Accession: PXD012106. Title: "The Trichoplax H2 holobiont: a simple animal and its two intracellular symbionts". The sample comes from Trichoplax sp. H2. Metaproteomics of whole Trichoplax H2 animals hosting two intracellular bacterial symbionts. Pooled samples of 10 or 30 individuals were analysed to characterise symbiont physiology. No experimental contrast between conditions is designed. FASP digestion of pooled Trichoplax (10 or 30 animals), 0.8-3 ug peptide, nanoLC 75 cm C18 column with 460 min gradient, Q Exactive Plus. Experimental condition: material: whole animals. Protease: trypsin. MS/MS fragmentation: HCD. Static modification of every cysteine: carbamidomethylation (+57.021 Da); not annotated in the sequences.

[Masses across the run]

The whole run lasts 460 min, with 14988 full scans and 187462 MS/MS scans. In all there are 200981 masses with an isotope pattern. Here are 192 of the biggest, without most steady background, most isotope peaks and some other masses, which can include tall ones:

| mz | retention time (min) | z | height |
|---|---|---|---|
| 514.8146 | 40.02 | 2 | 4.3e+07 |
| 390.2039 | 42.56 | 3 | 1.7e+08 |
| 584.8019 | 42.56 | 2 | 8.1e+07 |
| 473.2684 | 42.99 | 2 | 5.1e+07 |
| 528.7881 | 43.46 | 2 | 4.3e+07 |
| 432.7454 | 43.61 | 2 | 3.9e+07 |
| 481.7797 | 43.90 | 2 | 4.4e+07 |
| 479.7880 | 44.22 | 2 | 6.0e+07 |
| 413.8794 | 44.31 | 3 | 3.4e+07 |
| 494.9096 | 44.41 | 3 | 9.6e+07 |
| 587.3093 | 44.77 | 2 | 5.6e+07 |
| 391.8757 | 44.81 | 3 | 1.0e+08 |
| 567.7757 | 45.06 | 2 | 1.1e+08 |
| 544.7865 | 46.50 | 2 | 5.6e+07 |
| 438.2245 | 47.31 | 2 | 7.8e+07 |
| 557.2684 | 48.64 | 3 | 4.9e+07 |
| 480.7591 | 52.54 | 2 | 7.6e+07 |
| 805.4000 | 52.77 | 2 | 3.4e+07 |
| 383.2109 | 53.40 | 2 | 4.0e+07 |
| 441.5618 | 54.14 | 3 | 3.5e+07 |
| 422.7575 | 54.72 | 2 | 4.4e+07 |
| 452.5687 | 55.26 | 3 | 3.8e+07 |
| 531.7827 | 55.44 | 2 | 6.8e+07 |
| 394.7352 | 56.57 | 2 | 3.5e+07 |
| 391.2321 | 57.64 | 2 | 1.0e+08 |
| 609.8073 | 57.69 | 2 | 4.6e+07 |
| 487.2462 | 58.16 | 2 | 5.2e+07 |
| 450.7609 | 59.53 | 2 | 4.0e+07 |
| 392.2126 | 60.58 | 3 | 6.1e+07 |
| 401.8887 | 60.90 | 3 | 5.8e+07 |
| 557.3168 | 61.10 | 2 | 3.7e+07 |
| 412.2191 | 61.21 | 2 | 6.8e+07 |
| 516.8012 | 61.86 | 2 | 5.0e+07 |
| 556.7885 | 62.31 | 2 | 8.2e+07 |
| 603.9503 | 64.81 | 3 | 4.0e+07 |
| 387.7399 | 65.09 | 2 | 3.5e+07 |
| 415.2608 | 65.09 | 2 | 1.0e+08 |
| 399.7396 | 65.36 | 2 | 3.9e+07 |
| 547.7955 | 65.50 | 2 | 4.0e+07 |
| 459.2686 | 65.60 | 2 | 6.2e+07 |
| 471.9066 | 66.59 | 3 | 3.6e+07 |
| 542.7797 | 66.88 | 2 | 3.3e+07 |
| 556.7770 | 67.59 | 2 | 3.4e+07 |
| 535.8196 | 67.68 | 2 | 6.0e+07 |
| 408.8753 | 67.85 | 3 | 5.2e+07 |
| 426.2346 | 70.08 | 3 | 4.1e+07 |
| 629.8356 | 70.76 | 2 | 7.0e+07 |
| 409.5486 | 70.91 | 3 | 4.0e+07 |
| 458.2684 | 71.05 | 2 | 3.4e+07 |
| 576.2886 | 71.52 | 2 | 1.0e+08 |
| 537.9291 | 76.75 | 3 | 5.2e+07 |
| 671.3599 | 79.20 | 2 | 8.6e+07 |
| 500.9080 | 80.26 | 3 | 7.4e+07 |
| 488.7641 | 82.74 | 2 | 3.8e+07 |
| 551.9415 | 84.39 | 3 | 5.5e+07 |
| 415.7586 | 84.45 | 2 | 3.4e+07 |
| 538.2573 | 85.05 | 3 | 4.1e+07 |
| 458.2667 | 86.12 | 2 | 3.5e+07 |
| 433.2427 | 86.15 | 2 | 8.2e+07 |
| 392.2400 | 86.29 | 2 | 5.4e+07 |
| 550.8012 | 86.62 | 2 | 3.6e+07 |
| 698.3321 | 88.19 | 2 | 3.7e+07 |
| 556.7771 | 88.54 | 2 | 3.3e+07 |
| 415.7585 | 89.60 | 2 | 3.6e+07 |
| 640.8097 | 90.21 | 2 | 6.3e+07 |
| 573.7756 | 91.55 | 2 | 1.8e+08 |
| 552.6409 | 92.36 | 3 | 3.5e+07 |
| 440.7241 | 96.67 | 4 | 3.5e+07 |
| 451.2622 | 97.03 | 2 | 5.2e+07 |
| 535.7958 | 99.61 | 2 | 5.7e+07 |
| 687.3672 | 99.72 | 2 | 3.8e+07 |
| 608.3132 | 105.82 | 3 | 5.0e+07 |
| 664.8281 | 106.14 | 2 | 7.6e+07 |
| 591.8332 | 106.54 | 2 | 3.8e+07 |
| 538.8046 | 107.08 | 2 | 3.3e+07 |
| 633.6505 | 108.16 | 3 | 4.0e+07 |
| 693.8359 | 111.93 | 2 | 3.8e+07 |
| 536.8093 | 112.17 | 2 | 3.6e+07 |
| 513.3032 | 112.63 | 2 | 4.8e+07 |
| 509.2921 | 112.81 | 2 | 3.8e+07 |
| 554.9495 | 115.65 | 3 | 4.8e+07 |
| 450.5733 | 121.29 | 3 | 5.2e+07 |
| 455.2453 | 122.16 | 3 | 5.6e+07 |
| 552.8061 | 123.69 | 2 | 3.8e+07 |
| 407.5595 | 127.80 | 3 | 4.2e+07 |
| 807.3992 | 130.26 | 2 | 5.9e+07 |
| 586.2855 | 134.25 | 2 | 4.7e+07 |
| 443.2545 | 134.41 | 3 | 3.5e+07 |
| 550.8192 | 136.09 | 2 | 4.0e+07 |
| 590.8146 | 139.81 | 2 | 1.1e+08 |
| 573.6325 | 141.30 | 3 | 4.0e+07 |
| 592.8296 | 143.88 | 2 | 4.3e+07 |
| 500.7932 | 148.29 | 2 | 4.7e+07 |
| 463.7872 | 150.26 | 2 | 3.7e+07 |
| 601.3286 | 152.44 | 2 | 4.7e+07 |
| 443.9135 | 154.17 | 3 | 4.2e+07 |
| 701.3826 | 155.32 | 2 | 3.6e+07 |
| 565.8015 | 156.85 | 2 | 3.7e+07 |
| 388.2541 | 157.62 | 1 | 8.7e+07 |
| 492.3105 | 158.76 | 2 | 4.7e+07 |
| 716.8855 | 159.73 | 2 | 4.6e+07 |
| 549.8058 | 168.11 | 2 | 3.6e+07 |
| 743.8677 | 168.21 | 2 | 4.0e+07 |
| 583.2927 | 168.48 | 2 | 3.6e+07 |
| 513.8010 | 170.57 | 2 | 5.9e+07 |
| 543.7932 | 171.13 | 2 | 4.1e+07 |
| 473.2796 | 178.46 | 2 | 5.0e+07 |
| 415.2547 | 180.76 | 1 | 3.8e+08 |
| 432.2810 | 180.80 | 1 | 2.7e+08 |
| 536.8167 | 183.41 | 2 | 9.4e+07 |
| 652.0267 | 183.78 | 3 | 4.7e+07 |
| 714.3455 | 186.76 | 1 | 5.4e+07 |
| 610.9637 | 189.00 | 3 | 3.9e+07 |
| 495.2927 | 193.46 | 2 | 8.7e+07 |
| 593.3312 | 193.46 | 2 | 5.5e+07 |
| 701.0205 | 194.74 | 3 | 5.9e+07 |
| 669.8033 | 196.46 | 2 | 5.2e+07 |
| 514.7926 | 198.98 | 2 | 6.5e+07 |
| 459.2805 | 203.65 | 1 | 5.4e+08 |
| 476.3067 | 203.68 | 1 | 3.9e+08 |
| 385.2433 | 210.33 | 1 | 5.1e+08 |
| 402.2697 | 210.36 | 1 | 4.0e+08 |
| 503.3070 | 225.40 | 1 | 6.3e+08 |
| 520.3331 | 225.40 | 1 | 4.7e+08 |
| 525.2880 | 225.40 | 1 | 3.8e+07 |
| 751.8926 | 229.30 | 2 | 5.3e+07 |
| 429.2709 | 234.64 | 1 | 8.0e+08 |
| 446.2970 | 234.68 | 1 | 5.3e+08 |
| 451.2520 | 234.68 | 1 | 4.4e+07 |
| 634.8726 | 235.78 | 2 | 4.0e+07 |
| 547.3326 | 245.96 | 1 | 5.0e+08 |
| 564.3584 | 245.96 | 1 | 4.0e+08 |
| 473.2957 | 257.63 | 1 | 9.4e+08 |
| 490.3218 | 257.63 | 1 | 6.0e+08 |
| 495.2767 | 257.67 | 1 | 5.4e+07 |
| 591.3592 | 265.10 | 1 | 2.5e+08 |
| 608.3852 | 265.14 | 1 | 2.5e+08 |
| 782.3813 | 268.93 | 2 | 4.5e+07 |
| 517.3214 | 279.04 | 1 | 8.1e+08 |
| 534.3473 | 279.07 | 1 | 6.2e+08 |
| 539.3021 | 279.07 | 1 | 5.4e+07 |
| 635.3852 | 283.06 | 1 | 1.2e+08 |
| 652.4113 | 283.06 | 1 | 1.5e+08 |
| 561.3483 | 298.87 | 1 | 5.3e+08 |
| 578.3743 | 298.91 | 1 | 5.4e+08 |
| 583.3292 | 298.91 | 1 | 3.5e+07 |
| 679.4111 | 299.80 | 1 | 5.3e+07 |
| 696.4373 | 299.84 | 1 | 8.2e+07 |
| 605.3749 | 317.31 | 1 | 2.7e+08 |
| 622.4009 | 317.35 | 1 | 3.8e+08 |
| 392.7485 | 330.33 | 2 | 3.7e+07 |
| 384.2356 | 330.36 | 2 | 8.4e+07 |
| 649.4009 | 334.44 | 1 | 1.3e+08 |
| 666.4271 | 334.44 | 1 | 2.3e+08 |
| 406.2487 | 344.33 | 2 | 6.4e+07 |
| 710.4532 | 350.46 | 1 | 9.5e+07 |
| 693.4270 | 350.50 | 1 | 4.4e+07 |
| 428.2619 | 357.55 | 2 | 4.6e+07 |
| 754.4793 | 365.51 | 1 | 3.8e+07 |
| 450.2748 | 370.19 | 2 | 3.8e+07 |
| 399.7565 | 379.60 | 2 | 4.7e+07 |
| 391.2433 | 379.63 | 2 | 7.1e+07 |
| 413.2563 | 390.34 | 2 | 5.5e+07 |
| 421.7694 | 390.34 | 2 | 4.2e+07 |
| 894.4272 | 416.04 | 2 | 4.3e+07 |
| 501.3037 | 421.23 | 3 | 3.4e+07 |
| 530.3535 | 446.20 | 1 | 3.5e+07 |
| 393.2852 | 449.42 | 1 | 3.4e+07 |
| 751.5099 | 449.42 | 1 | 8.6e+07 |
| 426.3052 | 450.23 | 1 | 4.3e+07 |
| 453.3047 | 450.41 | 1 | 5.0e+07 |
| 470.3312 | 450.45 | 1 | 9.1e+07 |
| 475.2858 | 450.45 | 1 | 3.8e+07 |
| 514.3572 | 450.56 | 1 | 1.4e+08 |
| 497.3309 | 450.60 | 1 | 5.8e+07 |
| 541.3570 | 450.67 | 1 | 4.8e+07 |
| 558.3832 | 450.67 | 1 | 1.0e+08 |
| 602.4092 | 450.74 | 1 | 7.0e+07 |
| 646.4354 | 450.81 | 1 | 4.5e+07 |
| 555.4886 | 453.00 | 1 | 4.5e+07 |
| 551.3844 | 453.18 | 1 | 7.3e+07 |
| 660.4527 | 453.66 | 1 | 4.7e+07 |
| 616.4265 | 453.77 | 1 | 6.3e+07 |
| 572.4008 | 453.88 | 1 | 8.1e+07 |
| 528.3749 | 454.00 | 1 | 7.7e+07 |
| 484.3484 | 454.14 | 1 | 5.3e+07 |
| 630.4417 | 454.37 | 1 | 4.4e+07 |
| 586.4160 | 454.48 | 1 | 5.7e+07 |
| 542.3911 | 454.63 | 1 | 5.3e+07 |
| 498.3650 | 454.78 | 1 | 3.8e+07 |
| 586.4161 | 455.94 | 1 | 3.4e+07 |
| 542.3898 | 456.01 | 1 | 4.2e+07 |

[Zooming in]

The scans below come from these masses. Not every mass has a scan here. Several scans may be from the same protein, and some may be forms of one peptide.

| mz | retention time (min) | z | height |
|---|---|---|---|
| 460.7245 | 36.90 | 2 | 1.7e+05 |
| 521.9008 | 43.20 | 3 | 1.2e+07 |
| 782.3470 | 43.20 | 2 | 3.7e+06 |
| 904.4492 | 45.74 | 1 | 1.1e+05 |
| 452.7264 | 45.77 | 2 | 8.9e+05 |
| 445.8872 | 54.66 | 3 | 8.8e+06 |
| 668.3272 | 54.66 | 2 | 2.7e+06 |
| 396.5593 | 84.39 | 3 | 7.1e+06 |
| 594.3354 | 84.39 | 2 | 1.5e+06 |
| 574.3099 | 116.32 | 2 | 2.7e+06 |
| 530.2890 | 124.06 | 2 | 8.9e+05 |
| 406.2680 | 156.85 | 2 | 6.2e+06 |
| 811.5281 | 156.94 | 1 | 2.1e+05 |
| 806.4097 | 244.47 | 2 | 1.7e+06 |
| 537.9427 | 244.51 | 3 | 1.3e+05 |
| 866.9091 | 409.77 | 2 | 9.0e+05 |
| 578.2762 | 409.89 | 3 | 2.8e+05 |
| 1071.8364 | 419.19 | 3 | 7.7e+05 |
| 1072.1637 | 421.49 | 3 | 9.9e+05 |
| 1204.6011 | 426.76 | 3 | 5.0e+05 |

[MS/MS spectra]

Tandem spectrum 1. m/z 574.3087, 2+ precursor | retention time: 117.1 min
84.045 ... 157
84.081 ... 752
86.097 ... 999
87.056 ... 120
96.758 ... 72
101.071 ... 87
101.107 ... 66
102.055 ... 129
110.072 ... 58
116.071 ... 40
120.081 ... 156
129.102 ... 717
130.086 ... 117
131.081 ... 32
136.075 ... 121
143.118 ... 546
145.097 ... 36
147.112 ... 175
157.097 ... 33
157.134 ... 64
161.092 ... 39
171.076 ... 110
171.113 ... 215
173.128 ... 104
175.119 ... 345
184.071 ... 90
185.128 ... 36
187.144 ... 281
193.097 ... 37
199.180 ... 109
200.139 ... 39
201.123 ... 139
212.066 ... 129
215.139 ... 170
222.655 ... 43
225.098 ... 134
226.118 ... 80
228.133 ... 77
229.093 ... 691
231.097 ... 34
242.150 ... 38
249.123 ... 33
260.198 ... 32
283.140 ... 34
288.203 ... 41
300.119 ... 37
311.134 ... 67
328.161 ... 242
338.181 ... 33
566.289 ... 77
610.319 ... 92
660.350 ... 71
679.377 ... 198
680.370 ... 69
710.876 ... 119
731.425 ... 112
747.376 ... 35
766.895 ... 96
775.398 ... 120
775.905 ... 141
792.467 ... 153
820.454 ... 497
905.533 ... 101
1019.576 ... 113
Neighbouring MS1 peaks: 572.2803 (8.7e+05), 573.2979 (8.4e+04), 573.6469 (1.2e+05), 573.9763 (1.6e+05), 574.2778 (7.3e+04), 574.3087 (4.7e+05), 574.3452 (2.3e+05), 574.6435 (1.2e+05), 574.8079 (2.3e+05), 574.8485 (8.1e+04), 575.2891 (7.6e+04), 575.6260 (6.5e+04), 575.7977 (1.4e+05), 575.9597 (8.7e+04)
Best hit: NNVPITFSQK
Assignment confidence: 55%
Fragment annotation: 86.097 -> immonium L/I | 84.081 -> immonium K-NH3 | 129.102 -> y1-H2O | 229.093 -> b2 | 820.454 -> y7 | 328.161 -> b3 | 147.112 -> y1 | 84.045 -> immonium Q-NH3 | 120.081 -> immonium F | 212.066 -> b2-NH3 | 87.056 -> a1 | 130.086 -> y1-NH3 | 610.319 -> y5 | 101.071 -> immonium Q | 311.134 -> b3-NH3 | 101.107 -> immonium K

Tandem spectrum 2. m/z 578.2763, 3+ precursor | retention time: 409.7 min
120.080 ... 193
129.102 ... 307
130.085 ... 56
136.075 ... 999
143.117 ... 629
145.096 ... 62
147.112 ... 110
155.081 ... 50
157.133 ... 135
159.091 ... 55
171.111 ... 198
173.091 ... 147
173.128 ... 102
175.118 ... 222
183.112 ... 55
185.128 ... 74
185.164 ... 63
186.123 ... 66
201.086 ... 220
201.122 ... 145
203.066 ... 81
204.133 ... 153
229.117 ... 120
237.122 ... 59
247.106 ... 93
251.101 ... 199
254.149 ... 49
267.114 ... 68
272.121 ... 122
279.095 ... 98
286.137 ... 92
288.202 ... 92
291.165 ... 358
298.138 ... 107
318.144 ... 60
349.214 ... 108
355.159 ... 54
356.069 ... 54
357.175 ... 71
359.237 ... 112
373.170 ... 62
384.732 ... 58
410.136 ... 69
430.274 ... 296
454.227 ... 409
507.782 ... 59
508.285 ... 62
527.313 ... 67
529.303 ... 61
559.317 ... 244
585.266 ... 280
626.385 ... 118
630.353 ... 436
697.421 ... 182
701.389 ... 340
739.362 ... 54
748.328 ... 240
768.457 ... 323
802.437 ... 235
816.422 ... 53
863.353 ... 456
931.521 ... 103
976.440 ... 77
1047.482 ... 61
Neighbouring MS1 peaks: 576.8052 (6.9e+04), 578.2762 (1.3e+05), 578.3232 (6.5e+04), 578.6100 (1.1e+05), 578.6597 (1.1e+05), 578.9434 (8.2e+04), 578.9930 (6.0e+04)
Best hit: GLDSIAEAIDYMYSGK
Assignment confidence: 99%
Fragment annotation: 136.075 -> immonium Y | 143.117 -> a2 | 863.353 -> y7 | 454.227 -> y4 | 291.165 -> y3 | 129.102 -> y1-H2O | 585.266 -> y5 | 748.328 -> y6 | 201.086 -> internal AE | 251.101 -> internal YS | 171.111 -> b2 | 204.133 -> y2 | 173.091 -> internal AE-CO | 201.122 -> internal SI | 157.133 -> internal IA-CO | 272.121 -> internal AEA | 229.117 -> internal LD | 147.112 -> y1 | 173.128 -> internal SI-CO | 279.095 -> internal DY | 286.137 -> b3 | 203.066 -> internal DS | 976.440 -> y8 | 185.128 -> internal IA | 410.136 -> internal DYM | 186.123 -> y2-H2O | 373.170 -> b4 | 1047.482 -> y9 | 130.085 -> y1-NH3 | 183.112 -> internal SI-H2O | 739.362 -> b8-H2O | 355.159 -> b4-H2O
Another precursor seems to contribute: KADVIVAAYTAAEAALR (3+), giving 175.118 -> y1 | 288.202 -> y2 | 359.237 -> y3 | 430.274 -> y4 | 527.313 -> b5 | 559.317 -> y5 | 626.385 -> b6 | 630.353 -> y6 | 697.421 -> b7 | 701.389 -> y7 | 768.457 -> b8 | 802.437 -> y8 | 931.521 -> b9

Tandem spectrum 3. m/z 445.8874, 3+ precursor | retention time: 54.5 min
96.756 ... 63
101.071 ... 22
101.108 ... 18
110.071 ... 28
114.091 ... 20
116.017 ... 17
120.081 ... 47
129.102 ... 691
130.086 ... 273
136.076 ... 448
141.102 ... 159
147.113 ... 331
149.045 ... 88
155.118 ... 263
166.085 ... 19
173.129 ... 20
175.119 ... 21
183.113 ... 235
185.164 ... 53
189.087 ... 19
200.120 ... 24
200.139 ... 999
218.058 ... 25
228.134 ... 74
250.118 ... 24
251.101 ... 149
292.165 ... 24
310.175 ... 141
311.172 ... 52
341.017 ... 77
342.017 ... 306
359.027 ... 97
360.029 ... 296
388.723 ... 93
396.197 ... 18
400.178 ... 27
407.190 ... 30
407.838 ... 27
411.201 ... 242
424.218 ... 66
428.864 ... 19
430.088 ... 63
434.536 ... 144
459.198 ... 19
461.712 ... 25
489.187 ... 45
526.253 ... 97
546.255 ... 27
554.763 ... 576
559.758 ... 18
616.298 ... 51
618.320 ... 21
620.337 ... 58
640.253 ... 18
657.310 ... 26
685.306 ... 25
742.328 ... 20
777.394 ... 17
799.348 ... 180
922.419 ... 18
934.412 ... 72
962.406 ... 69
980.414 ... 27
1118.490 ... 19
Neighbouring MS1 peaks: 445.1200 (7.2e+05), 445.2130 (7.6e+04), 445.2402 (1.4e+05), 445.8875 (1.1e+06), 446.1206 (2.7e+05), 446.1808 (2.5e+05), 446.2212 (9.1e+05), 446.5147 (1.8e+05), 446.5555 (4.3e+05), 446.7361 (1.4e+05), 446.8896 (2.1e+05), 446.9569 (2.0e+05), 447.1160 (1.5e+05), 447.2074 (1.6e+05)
Best hit: NIGCDRPVNYK
Assignment confidence: 99%
Fragment annotation: 200.139 -> a2 | 129.102 -> y1-H2O | 554.763 -> y9^2 | 136.076 -> immonium Y | 147.113 -> y1 | 130.086 -> y1-NH3 | 310.175 -> y2 | 526.253 -> y8^2 | 388.723 -> y6^2 | 228.134 -> b2 | 424.218 -> y3 | 620.337 -> y5 | 311.172 -> internal PVN | 489.187 -> internal GCDR | 407.190 -> b7^2 | 546.255 -> y9-NH3^2 | 218.058 -> internal GC | 292.165 -> y2-H2O | 101.108 -> immonium K

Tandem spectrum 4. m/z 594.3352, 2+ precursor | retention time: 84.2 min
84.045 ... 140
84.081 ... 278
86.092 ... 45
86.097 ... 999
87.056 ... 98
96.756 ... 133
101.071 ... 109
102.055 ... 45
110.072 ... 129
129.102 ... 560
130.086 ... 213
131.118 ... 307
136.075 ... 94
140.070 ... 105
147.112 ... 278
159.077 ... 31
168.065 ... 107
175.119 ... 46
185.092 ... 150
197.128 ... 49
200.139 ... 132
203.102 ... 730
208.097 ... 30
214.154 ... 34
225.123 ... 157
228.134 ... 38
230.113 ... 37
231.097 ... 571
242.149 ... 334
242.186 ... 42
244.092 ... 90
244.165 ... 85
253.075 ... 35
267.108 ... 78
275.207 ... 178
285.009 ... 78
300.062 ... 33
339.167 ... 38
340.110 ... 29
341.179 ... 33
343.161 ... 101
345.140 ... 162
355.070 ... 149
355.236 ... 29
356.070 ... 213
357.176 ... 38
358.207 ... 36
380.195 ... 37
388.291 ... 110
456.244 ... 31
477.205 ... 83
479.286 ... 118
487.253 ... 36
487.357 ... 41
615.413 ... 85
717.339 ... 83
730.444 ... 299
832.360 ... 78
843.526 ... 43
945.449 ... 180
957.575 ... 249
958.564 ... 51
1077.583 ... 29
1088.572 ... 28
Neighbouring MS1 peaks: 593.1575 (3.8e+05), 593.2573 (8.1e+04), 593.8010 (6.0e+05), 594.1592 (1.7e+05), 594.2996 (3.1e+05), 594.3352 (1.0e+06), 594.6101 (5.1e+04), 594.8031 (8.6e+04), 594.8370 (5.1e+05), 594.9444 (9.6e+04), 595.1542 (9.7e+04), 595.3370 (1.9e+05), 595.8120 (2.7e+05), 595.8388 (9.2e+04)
Best hit: TENLDQVLKK
Assignment confidence: 99%
Fragment annotation: 86.097 -> immonium L/I | 203.102 -> a2 | 231.097 -> b2 | 129.102 -> y1-H2O | 730.444 -> y6 | 84.081 -> immonium K-NH3 | 147.112 -> y1 | 957.575 -> y8 | 130.086 -> y1-NH3 | 275.207 -> y2 | 345.140 -> b3 | 84.045 -> immonium E-H2O | 200.139 -> internal NL-CO | 479.286 -> y8^2 | 388.291 -> y3 | 101.071 -> immonium Q | 343.161 -> internal NLD | 87.056 -> immonium N | 244.092 -> internal EN | 615.413 -> y5 | 102.055 -> immonium E | 843.526 -> y7 | 242.186 -> internal LK | 487.357 -> y4 | 339.167 -> internal ENL-H2O | 228.134 -> internal NL | 357.176 -> internal ENL | 456.244 -> internal LDQV
Another precursor seems to contribute: LQLDTEENPK (2+), giving 242.149 -> b2 | 244.165 -> y2 | 355.236 -> b3 | 358.207 -> y3 | 487.253 -> y4 | 717.339 -> y6 | 945.449 -> y8

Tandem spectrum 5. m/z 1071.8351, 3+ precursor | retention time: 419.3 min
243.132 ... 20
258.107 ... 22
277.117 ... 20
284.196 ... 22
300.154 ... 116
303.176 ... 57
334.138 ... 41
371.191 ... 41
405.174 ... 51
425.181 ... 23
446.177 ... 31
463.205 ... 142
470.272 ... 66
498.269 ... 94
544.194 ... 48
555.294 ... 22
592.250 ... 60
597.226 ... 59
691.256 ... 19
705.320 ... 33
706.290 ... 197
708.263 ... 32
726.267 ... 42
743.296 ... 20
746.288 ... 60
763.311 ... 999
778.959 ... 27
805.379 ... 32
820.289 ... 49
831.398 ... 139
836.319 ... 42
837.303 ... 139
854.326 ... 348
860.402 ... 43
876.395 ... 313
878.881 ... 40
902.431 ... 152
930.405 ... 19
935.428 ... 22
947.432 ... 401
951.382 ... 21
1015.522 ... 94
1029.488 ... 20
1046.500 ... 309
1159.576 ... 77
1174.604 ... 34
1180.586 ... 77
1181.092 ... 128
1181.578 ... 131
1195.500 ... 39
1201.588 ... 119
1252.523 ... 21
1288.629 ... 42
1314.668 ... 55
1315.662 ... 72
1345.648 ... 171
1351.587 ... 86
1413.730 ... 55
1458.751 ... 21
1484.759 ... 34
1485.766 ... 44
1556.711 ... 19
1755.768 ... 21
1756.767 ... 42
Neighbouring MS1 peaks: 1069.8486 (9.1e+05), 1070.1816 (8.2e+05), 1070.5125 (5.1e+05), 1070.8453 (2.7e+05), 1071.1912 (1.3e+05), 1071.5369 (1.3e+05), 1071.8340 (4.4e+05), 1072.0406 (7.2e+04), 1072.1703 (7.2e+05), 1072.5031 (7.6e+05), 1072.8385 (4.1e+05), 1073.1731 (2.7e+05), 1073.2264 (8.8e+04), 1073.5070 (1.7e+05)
Best hit: YFNGDEQPPFGVGFEAIGEIVALGNECQR
Assignment confidence: 99%
Fragment annotation: 763.311 -> y6 | 947.432 -> y8 | 854.326 -> b7 | 876.395 -> y7 | 1046.500 -> y9 | 706.290 -> y5 | 1345.648 -> y12 | 463.205 -> y3 | 837.303 -> b7-NH3 | 1181.092 -> y22^2 13C | 300.154 -> internal IGE | 498.269 -> internal PPFGV | 1351.587 -> b12 | 1180.586 -> y22^2 | 1159.576 -> y10 | 592.250 -> y4 | 746.288 -> y6-NH3 | 597.226 -> b5 | 303.176 -> y2 | 405.174 -> internal GFEA | 1756.767 -> b16 13C | 726.267 -> b6 | 836.319 -> b7-H2O | 1288.629 -> y11 | 334.138 -> internal GFE | 371.191 -> internal EAIG | 1195.500 -> b10 | 708.263 -> b6-H2O | 446.177 -> y3-NH3 | 425.181 -> b3 | 284.196 -> internal IVA | 258.107 -> internal EQ | 555.294 -> internal PPFGVG | 1755.768 -> b16 | 1252.523 -> b11 | 951.382 -> b8 | 277.117 -> internal FE | 243.132 -> internal EI | 930.405 -> y8-NH3

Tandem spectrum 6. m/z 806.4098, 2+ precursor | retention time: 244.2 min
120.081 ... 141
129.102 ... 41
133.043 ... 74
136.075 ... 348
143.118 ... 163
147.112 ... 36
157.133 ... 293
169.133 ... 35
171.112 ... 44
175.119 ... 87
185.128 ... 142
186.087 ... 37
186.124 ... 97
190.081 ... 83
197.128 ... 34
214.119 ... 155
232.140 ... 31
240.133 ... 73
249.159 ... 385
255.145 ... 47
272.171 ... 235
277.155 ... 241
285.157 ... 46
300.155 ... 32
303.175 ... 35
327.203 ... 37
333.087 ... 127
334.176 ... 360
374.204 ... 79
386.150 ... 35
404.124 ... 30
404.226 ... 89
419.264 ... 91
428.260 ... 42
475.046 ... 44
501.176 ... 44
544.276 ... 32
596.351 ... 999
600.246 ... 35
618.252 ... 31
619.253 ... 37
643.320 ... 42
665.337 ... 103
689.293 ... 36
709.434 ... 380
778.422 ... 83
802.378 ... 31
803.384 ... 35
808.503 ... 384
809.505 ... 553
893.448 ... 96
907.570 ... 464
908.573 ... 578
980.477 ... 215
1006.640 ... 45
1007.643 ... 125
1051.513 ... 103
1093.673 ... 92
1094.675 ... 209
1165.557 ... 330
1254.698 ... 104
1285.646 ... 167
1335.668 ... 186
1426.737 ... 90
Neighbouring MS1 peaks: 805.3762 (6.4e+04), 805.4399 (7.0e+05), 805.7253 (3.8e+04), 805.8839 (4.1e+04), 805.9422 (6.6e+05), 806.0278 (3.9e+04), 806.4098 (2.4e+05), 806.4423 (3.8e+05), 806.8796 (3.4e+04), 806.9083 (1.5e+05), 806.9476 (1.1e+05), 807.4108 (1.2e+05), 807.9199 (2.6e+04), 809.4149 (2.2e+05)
Best hit: YLGINASDINFTAGR
Assignment confidence: 99%
Fragment annotation: 249.159 -> a2 | 334.176 -> b3 | 136.075 -> immonium Y | 1165.557 -> y11 | 277.155 -> b2 | 980.477 -> y9 | 1335.668 -> y13 | 120.081 -> immonium F | 1051.513 -> y10 | 665.337 -> y6 | 893.448 -> y8 | 404.226 -> y4 | 175.119 -> y1 | 778.422 -> y7 | 285.157 -> internal GIN | 303.175 -> y3 | 544.276 -> b5-NH3 | 232.140 -> y2

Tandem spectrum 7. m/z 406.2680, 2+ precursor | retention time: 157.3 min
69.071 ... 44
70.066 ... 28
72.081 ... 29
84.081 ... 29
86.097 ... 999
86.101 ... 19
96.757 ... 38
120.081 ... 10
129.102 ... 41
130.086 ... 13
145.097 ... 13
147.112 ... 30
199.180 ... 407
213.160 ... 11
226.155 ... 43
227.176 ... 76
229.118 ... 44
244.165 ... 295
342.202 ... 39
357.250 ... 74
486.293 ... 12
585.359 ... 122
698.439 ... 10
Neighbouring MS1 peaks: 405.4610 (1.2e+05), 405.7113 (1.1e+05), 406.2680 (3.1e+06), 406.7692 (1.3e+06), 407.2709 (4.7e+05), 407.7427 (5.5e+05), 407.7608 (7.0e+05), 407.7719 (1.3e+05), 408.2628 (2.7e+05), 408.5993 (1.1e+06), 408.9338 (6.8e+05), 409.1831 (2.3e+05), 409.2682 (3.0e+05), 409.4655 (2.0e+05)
Best hit: IIVELPK
Assignment confidence: 95%
Fragment annotation: 86.097 -> immonium L/I | 199.180 -> a2 | 244.165 -> y2 | 585.359 -> y5 | 227.176 -> b2 | 357.250 -> y3 | 229.118 -> internal VE | 226.155 -> y2-H2O | 129.102 -> y1-H2O | 342.202 -> internal IVE | 147.112 -> y1 | 84.081 -> immonium K-NH3 | 72.081 -> immonium V | 70.066 -> immonium P | 130.086 -> y1-NH3 | 486.293 -> y4 | 213.160 -> internal IV | 698.439 -> y6

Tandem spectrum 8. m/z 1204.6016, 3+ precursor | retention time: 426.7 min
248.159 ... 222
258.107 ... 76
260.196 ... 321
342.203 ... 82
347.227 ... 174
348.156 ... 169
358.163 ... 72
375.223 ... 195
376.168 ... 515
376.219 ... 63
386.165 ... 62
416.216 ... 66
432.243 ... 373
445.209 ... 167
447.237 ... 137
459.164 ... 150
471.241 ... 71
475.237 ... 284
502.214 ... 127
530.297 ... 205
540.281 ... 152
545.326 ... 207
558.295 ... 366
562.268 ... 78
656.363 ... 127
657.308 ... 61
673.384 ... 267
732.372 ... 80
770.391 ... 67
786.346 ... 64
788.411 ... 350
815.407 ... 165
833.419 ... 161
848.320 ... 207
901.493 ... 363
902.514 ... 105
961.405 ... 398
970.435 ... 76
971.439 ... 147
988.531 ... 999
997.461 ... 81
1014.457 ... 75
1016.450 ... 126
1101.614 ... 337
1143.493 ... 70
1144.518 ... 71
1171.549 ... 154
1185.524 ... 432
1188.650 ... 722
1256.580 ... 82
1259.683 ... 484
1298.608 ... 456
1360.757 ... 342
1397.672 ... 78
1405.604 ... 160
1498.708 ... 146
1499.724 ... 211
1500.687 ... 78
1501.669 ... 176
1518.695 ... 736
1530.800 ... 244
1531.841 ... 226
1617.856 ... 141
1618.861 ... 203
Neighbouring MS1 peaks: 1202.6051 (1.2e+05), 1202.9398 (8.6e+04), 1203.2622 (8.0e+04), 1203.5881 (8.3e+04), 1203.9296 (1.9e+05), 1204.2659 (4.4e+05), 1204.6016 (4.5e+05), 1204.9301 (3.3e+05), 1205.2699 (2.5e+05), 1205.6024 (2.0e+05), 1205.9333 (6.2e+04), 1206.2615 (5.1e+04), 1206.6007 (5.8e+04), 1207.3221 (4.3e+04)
Best hit: EAFPIPSCNPEYIPFMVSGLTASISLDQLGDLK as its M+2 isotope
Assignment confidence: 99%
Fragment annotation: 988.531 -> y9 | 1518.695 -> b13 | 1188.650 -> y11 | 376.168 -> internal PFM | 1259.683 -> y12 | 432.243 -> y4 | 558.295 -> b5 | 901.493 -> y8 | 788.411 -> y7 | 1101.614 -> y10 | 260.196 -> y2 | 475.237 -> internal PFMV | 673.384 -> y6 | 545.326 -> y5 | 530.297 -> a5 | 1618.861 -> y16 13C | 375.223 -> y3 | 1501.669 -> b13-NH3 | 348.156 -> b3 | 445.209 -> b4 | 1405.604 -> b12 | 540.281 -> b5-H2O | 459.164 -> internal PSCN | 1617.856 -> y16 | 656.363 -> y6-NH3 | 1016.450 -> b9 | 1500.687 -> b13-H2O | 562.268 -> internal PFMVS | 770.391 -> y7-H2O

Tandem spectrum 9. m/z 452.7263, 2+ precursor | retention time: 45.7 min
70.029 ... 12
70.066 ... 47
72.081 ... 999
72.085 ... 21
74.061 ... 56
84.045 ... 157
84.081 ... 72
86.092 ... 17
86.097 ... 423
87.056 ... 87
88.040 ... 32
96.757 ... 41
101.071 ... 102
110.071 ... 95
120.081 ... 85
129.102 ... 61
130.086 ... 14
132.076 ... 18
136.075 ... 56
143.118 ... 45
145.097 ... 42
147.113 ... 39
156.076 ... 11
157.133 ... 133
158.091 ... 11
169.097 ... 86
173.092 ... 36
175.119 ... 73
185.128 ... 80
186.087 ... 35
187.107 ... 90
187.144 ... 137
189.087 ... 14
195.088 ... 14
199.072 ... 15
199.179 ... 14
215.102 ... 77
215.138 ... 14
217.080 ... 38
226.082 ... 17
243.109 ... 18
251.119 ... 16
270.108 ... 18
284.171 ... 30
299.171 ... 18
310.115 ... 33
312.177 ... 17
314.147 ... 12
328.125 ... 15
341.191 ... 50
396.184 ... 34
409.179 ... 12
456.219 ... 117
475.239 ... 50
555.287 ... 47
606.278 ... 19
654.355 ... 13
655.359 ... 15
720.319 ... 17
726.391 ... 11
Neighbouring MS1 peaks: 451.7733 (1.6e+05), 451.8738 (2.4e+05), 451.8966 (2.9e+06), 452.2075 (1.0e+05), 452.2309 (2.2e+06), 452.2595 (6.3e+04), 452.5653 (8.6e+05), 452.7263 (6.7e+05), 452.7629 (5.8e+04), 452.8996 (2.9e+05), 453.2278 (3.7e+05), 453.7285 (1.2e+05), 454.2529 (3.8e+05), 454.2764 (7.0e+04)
Best hit: LANMYHR
Assignment confidence: 99%
Fragment annotation: 86.097 -> immonium L/I | 157.133 -> a2 | 110.071 -> immonium H | 87.056 -> immonium N | 185.128 -> b2 | 175.119 -> y1 | 136.075 -> immonium Y | 475.239 -> y3 | 396.184 -> y6^2 | 606.278 -> y4 | 299.171 -> b3 | 312.177 -> y2 | 720.319 -> y5 | 158.091 -> y1-NH3

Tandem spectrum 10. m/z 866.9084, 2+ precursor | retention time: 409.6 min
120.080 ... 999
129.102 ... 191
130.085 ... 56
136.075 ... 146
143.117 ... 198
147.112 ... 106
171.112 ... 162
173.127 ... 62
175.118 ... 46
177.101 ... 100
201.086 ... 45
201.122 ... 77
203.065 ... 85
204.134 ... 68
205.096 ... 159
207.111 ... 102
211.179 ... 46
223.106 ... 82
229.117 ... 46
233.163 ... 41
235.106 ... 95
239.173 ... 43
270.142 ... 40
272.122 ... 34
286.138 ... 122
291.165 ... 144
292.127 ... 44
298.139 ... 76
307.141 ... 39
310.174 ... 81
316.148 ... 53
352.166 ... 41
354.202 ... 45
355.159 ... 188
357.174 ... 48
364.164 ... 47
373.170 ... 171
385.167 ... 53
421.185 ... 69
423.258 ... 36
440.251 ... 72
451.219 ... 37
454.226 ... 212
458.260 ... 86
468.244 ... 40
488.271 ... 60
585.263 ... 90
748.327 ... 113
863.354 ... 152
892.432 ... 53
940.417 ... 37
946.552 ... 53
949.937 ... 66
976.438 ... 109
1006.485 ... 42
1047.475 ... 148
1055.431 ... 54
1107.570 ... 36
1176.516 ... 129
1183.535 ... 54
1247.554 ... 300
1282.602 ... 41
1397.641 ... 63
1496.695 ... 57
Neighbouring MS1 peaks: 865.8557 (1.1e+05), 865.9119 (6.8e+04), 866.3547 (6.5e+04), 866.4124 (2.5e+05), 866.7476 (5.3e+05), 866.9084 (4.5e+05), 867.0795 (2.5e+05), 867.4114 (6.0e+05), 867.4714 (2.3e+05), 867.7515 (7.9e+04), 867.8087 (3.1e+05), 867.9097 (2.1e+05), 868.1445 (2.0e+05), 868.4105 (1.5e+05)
Same neutral mass as scan 2, at another charge and at about the same time. The peaks in common include that scan's y2, y3, y4, y5, y6, y7, y8 and y9.
Best hit: GLDSIAEAIDYMYSGK
Assignment confidence: 99%
Fragment annotation: 1247.554 -> y11 | 454.226 -> y4 | 143.117 -> a2 | 129.102 -> y1-H2O | 355.159 -> b4-H2O | 373.170 -> b4 | 171.112 -> b2 | 863.354 -> y7 | 1047.475 -> y9 | 136.075 -> immonium Y | 291.165 -> y3 | 1176.516 -> y10 | 286.138 -> b3 | 748.327 -> y6 | 976.438 -> y8 | 147.112 -> y1 | 585.263 -> y5 | 203.065 -> internal DS | 201.122 -> internal SI | 298.139 -> internal LDS-H2O | 204.134 -> y2 | 173.127 -> internal SI-CO | 130.085 -> y1-NH3 | 316.148 -> internal LDS | 229.117 -> internal LD | 201.086 -> internal AE | 468.244 -> b5-H2O | 272.122 -> internal AEA
Another precursor seems to contribute: FGFSFLDSSIVDVKDNQCDLYK (3+), giving 205.096 -> b2 | 310.174 -> y2 | 352.166 -> b3 | 423.258 -> y3 | 940.417 -> y7 | 1183.535 -> y9 | 1282.602 -> y10 | 1496.695 -> y12

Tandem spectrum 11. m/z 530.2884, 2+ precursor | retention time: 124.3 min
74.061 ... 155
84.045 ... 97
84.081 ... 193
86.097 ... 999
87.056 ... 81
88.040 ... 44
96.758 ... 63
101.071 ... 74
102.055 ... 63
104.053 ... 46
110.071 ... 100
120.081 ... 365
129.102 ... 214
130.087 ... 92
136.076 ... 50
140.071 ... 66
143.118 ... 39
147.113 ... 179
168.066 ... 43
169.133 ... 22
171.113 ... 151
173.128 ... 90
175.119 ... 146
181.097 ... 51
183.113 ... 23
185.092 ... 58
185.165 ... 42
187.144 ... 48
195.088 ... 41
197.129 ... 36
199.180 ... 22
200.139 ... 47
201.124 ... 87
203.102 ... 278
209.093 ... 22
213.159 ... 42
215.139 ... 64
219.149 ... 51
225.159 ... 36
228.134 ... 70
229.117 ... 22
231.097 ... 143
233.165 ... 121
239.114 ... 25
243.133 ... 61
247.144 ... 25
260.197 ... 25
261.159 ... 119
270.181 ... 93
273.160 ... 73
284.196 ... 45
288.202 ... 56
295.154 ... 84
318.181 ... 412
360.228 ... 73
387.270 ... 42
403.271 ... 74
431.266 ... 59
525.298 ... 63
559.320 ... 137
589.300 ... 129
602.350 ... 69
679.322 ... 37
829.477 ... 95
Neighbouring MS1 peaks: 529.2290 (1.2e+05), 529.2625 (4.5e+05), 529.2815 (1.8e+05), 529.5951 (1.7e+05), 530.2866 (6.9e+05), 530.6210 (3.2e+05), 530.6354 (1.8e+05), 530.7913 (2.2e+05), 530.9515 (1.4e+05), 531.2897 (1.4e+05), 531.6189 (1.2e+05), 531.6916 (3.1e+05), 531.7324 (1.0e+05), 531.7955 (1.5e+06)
Relative to scan 4, the neutral mass is about 128.09 Da lighter. Recurring here: scan 4's b2 and y1. Shifted by that mass: scan 4's y3 to 260.197 (y2 here), y6 to 602.350 (y5 here), y8 to 829.477 (y7 here).
Best hit: TENLDQVLK
Assignment confidence: 98%
Fragment annotation: 86.097 -> immonium L/I | 203.102 -> a2 | 129.102 -> y1-H2O | 84.081 -> immonium K-NH3 | 147.113 -> y1 | 74.061 -> a1 | 231.097 -> b2 | 84.045 -> immonium E-H2O | 829.477 -> y7 | 130.087 -> y1-NH3 | 87.056 -> immonium N | 101.071 -> immonium Q | 602.350 -> y5 | 102.055 -> immonium E | 88.040 -> immonium D | 260.197 -> y2

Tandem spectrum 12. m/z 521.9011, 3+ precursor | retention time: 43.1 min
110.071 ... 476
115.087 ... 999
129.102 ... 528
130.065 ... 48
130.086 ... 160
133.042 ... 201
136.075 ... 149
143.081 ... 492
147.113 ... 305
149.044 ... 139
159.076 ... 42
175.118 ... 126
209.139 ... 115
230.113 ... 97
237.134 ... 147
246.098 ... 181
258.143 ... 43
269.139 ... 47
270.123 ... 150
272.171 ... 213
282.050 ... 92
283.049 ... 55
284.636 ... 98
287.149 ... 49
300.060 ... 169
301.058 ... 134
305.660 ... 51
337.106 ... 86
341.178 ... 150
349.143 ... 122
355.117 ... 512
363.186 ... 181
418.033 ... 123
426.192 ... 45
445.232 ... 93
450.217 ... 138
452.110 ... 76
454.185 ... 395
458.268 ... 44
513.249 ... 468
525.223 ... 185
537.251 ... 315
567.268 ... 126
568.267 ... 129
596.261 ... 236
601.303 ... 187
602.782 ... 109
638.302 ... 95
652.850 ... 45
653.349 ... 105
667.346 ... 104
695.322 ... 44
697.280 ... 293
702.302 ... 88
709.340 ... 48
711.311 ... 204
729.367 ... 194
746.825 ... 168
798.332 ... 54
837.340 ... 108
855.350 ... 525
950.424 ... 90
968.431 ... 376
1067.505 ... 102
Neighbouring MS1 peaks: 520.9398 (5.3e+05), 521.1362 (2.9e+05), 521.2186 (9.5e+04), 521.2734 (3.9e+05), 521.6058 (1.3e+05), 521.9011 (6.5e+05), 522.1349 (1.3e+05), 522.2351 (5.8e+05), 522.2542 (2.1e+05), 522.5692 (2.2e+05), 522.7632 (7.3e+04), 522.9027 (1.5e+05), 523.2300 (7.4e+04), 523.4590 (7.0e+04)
Best hit: AAGCHVIGTCSSSEK
Assignment confidence: 99%
Fragment annotation: 115.087 -> a2 | 129.102 -> y1-H2O | 855.350 -> y8 | 355.117 -> internal GCH | 143.081 -> b2 | 110.071 -> immonium H | 454.185 -> internal GCHV | 968.431 -> y9 | 537.251 -> y5 | 147.113 -> y1 | 697.280 -> y6 | 596.261 -> b6 | 711.311 -> y13^2 | 133.042 -> immonium C(cam) | 363.186 -> y3 | 746.825 -> y14^2 | 130.086 -> y1-NH3 | 237.134 -> internal HV | 450.217 -> y4 | 568.267 -> a6 | 349.143 -> y6^2 | 209.139 -> internal HV-CO | 602.782 -> y11^2 | 837.340 -> y8-H2O | 1067.505 -> y10 | 950.424 -> y9-H2O | 702.302 -> y13-H2O^2 | 798.332 -> y7 | 709.340 -> b7 | 258.143 -> y2-H2O | 159.076 -> internal GT

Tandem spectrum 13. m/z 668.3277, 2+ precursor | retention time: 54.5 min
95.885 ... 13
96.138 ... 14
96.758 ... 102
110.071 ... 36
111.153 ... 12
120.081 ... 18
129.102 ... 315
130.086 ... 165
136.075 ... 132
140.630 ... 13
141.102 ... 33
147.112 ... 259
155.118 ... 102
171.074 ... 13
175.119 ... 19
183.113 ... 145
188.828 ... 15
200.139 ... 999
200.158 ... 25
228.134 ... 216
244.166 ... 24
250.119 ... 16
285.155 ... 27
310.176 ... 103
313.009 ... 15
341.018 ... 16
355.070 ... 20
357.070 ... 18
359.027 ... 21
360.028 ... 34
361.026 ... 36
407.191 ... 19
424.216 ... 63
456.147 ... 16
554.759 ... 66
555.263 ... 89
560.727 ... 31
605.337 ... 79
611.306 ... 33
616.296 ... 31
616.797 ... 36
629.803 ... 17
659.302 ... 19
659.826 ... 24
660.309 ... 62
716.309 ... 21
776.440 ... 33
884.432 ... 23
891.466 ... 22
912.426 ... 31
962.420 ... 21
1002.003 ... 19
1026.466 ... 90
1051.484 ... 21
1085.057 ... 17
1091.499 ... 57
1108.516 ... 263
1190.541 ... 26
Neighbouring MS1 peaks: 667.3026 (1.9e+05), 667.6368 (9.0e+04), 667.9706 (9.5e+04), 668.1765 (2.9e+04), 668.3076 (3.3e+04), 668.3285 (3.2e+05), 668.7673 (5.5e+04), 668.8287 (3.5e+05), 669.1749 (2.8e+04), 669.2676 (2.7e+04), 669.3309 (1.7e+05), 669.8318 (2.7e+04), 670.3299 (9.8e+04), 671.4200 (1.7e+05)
Same neutral mass as scan 3, at another charge and at about the same time. Recurring here: scan 3's b2, b7^2, y1, y2, y3 and y9^2.
Best hit: NIGCDRPVNYK
Assignment confidence: 99%
Fragment annotation: 200.139 -> a2 | 129.102 -> y1-H2O | 1108.516 -> y9 | 147.112 -> y1 | 228.134 -> b2 | 130.086 -> y1-NH3 | 136.075 -> immonium Y | 310.176 -> y2 | 1026.466 -> b9 | 555.263 -> y9^2 13C | 554.759 -> y9^2 | 424.216 -> y3 | 1091.499 -> y9-NH3 | 776.440 -> y6 | 611.306 -> y10^2 | 912.426 -> b8 | 285.155 -> b3 | 891.466 -> y7 | 716.309 -> b6 | 1051.484 -> y8 | 407.191 -> b7^2

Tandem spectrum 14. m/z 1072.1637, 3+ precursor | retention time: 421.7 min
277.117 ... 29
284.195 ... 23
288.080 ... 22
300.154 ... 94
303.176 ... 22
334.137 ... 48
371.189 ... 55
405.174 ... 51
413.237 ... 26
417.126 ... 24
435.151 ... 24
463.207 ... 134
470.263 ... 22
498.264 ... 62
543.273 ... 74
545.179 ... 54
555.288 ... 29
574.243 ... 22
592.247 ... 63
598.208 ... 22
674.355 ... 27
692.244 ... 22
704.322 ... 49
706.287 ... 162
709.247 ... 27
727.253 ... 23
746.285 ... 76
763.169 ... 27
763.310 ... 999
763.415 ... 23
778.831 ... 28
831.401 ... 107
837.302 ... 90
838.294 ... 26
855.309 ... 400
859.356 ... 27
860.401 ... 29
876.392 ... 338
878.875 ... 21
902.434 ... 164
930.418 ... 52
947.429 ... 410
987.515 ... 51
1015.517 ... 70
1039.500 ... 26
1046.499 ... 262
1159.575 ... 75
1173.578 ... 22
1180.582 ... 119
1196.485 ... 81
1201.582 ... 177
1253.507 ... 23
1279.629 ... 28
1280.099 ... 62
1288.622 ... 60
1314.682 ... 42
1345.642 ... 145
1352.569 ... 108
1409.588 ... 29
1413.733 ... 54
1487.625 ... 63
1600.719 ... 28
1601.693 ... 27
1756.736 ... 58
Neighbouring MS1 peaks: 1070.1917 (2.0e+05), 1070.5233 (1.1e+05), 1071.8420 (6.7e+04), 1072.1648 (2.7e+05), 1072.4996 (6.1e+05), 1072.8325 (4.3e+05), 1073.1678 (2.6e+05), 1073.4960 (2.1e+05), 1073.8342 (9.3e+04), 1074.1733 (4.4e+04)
Against scan 5, the neutral mass is about 0.99 Da heavier. Recurring here: scan 5's y6, y7, y8, y9, y10, y11, y12 and y22^2. Shifted by that mass: that scan's b5 to 598.208, b6 to 727.253, b7 to 855.309, b10 to 1196.485, b11 to 1253.507.
Best hit: YFN(+0.98)GDEQPPFGVGFEAIGEIVALGNECQR
Assignment confidence: 90%
Fragment annotation: 763.310 -> y6 | 947.429 -> y8 | 855.309 -> b7 | 876.392 -> y7 | 1046.499 -> y9 | 706.287 -> y5 | 1345.642 -> y12 | 463.207 -> y3 | 1180.582 -> y22^2 | 1352.569 -> b12 | 300.154 -> internal IGE | 837.302 -> b7-H2O | 1196.485 -> b10 | 746.285 -> y6-NH3 | 1159.575 -> y10 | 592.247 -> y4 | 498.264 -> internal PPFGV | 1288.622 -> y11 | 1756.736 -> b16 | 371.189 -> internal EAIG | 405.174 -> internal GFEA | 334.137 -> internal GFE | 555.288 -> internal PPFGVG | 277.117 -> internal FE | 1409.588 -> b13 | 709.247 -> b6-H2O | 413.237 -> internal IGEI | 435.151 -> internal FN(+0.98)GD | 727.253 -> b6 | 1253.507 -> b11 | 284.195 -> internal IVA | 598.208 -> b5 | 288.080 -> internal N(+0.98)GD | 303.176 -> y2

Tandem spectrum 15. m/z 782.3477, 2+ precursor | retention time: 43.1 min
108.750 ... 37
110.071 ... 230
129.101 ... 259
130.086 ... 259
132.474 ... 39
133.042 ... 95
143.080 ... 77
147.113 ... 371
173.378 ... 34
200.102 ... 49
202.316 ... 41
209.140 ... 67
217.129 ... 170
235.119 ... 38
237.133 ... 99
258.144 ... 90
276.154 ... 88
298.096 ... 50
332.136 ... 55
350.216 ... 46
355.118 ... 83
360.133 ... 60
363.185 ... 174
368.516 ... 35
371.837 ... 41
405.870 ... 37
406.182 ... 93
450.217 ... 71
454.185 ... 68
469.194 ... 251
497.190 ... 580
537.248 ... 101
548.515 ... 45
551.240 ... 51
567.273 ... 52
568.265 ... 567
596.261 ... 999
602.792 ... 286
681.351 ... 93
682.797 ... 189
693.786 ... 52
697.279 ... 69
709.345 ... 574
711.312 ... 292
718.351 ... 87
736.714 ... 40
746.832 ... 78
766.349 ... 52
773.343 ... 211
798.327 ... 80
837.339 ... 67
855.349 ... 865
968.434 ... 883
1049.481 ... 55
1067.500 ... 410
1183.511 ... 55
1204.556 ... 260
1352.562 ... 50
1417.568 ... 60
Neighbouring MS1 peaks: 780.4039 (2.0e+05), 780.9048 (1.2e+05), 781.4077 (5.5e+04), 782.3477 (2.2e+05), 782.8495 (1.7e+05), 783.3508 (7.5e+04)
The same neutral mass as scan 12, in a different charge state and at about the same time. Recurring here: that scan's y5, y6, y7, y8, y9, y10, y13^2 and y14^2.
Best hit: AAGCHVIGTCSSSEK
Assignment confidence: 99%
Fragment annotation: 596.261 -> b6 | 968.434 -> y9 | 855.349 -> y8 | 497.190 -> b5 | 709.345 -> b7 | 568.265 -> a6 | 1067.500 -> y10 | 147.113 -> y1 | 711.312 -> y13^2 | 1204.556 -> y11 | 129.101 -> y1-H2O | 130.086 -> y1-NH3 | 469.194 -> a5 | 110.071 -> immonium H | 773.343 -> prec-H2O^2 | 682.797 -> y12^2 | 363.185 -> y3 | 537.248 -> y5 | 237.133 -> internal HV | 133.042 -> immonium C(cam) | 681.351 -> a7 | 258.144 -> y2-H2O | 276.154 -> y2 | 355.118 -> internal GCH | 798.327 -> y7 | 746.832 -> y14^2 | 143.080 -> b2 | 450.217 -> y4 | 697.279 -> y6 | 454.185 -> internal GCHV | 837.339 -> y8-H2O | 209.140 -> internal HV-CO | 360.133 -> b4 | 1417.568 -> b14 | 332.136 -> a4 | 1049.481 -> y10-H2O | 298.096 -> internal CH | 200.102 -> b3 | 350.216 -> internal HVI

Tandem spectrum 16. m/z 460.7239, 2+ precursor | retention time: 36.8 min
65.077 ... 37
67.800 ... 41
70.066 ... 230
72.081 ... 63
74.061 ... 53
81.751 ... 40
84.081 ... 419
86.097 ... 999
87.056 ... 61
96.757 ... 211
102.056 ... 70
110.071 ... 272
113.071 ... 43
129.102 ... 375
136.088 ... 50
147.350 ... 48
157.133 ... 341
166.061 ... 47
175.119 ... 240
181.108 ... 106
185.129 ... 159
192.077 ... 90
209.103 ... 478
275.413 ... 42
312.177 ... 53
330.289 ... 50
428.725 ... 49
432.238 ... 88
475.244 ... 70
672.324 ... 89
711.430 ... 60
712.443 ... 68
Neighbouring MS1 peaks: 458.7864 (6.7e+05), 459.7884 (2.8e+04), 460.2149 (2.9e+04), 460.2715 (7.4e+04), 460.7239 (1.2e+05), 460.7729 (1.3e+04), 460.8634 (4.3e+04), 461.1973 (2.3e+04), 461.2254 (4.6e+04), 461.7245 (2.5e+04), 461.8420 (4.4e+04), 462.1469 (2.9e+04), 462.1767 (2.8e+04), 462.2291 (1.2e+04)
Relative to scan 9, this peptide measures about 16.00 Da heavier. The peaks in common include scan 9's b2, y1, y2 and y3.
Best hit: LANM(+15.99)YHR
Assignment confidence: 95%
Fragment annotation: 86.097 -> immonium L/I | 157.133 -> a2 | 110.071 -> immonium H | 175.119 -> y1 | 185.129 -> b2 | 672.324 -> y5-CH4SO | 475.244 -> y3 | 87.056 -> immonium N | 312.177 -> y2 | 428.725 -> prec-CH4SO^2

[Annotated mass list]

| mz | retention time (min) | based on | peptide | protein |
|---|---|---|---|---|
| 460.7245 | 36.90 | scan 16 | LANM(+15.99)YHR | 15-oxoprostaglandin 13-reductase (B3RL05) |
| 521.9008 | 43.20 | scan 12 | AAGCHVIGTCSSSEK | 15-oxoprostaglandin 13-reductase (B3RL05) |
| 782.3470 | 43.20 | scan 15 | AAGCHVIGTCSSSEK | 15-oxoprostaglandin 13-reductase (B3RL05) |
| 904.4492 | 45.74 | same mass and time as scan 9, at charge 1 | LANMYHR | 15-oxoprostaglandin 13-reductase (B3RL05) |
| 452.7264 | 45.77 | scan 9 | LANMYHR | 15-oxoprostaglandin 13-reductase (B3RL05) |
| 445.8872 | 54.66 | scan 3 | NIGCDRPVNYK | 15-oxoprostaglandin 13-reductase (B3RL05) |
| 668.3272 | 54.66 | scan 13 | NIGCDRPVNYK | 15-oxoprostaglandin 13-reductase (B3RL05) |
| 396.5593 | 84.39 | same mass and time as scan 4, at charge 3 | TENLDQVLKK | 15-oxoprostaglandin 13-reductase (B3RL05) |
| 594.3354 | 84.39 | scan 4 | TENLDQVLKK | 15-oxoprostaglandin 13-reductase (B3RL05) |
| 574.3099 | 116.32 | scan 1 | NNVPITFSQK (uncertain) | Ig-like domain-containing protein (B3RJH7), if the peptide is right |
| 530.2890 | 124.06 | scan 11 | TENLDQVLK | 15-oxoprostaglandin 13-reductase (B3RL05) |
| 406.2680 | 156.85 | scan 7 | IIVELPK | 15-oxoprostaglandin 13-reductase (B3RL05) |
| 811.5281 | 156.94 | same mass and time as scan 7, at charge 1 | IIVELPK | 15-oxoprostaglandin 13-reductase (B3RL05) |
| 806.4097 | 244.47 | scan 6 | YLGINASDINFTAGR | 15-oxoprostaglandin 13-reductase (B3RL05) |
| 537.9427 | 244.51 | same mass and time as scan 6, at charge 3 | YLGINASDINFTAGR | 15-oxoprostaglandin 13-reductase (B3RL05) |
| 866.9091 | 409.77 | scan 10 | GLDSIAEAIDYMYSGK | 15-oxoprostaglandin 13-reductase (B3RL05) |
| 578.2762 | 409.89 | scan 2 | GLDSIAEAIDYMYSGK | 15-oxoprostaglandin 13-reductase (B3RL05) |
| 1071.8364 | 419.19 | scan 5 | YFNGDEQPPFGVGFEAIGEIVALGNECQR | 15-oxoprostaglandin 13-reductase (B3RL05) |
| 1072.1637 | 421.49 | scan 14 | YFN(+0.98)GDEQPPFGVGFEAIGEIVALGNECQR | 15-oxoprostaglandin 13-reductase (B3RL05) |
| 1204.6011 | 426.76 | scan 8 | EAFPIPSCNPEYIPFMVSGLTASISLDQLGDLK as its M+2 isotope | 15-oxoprostaglandin 13-reductase (B3RL05) |

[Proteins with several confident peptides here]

- Scans 2, 3, 4, 5, 6, 7, 8, 9, 10, 11, 12, 13, 14, 15 and 16: 10 peptides of 15-oxoprostaglandin 13-reductase (TRIADDRAFT_19171, B3RL05, Trichoplax adhaerens). These scans cover residues 46-89, 115-147, 171-185, 191-211, 295-301, 318-333 and 338-344 of its 349 residues.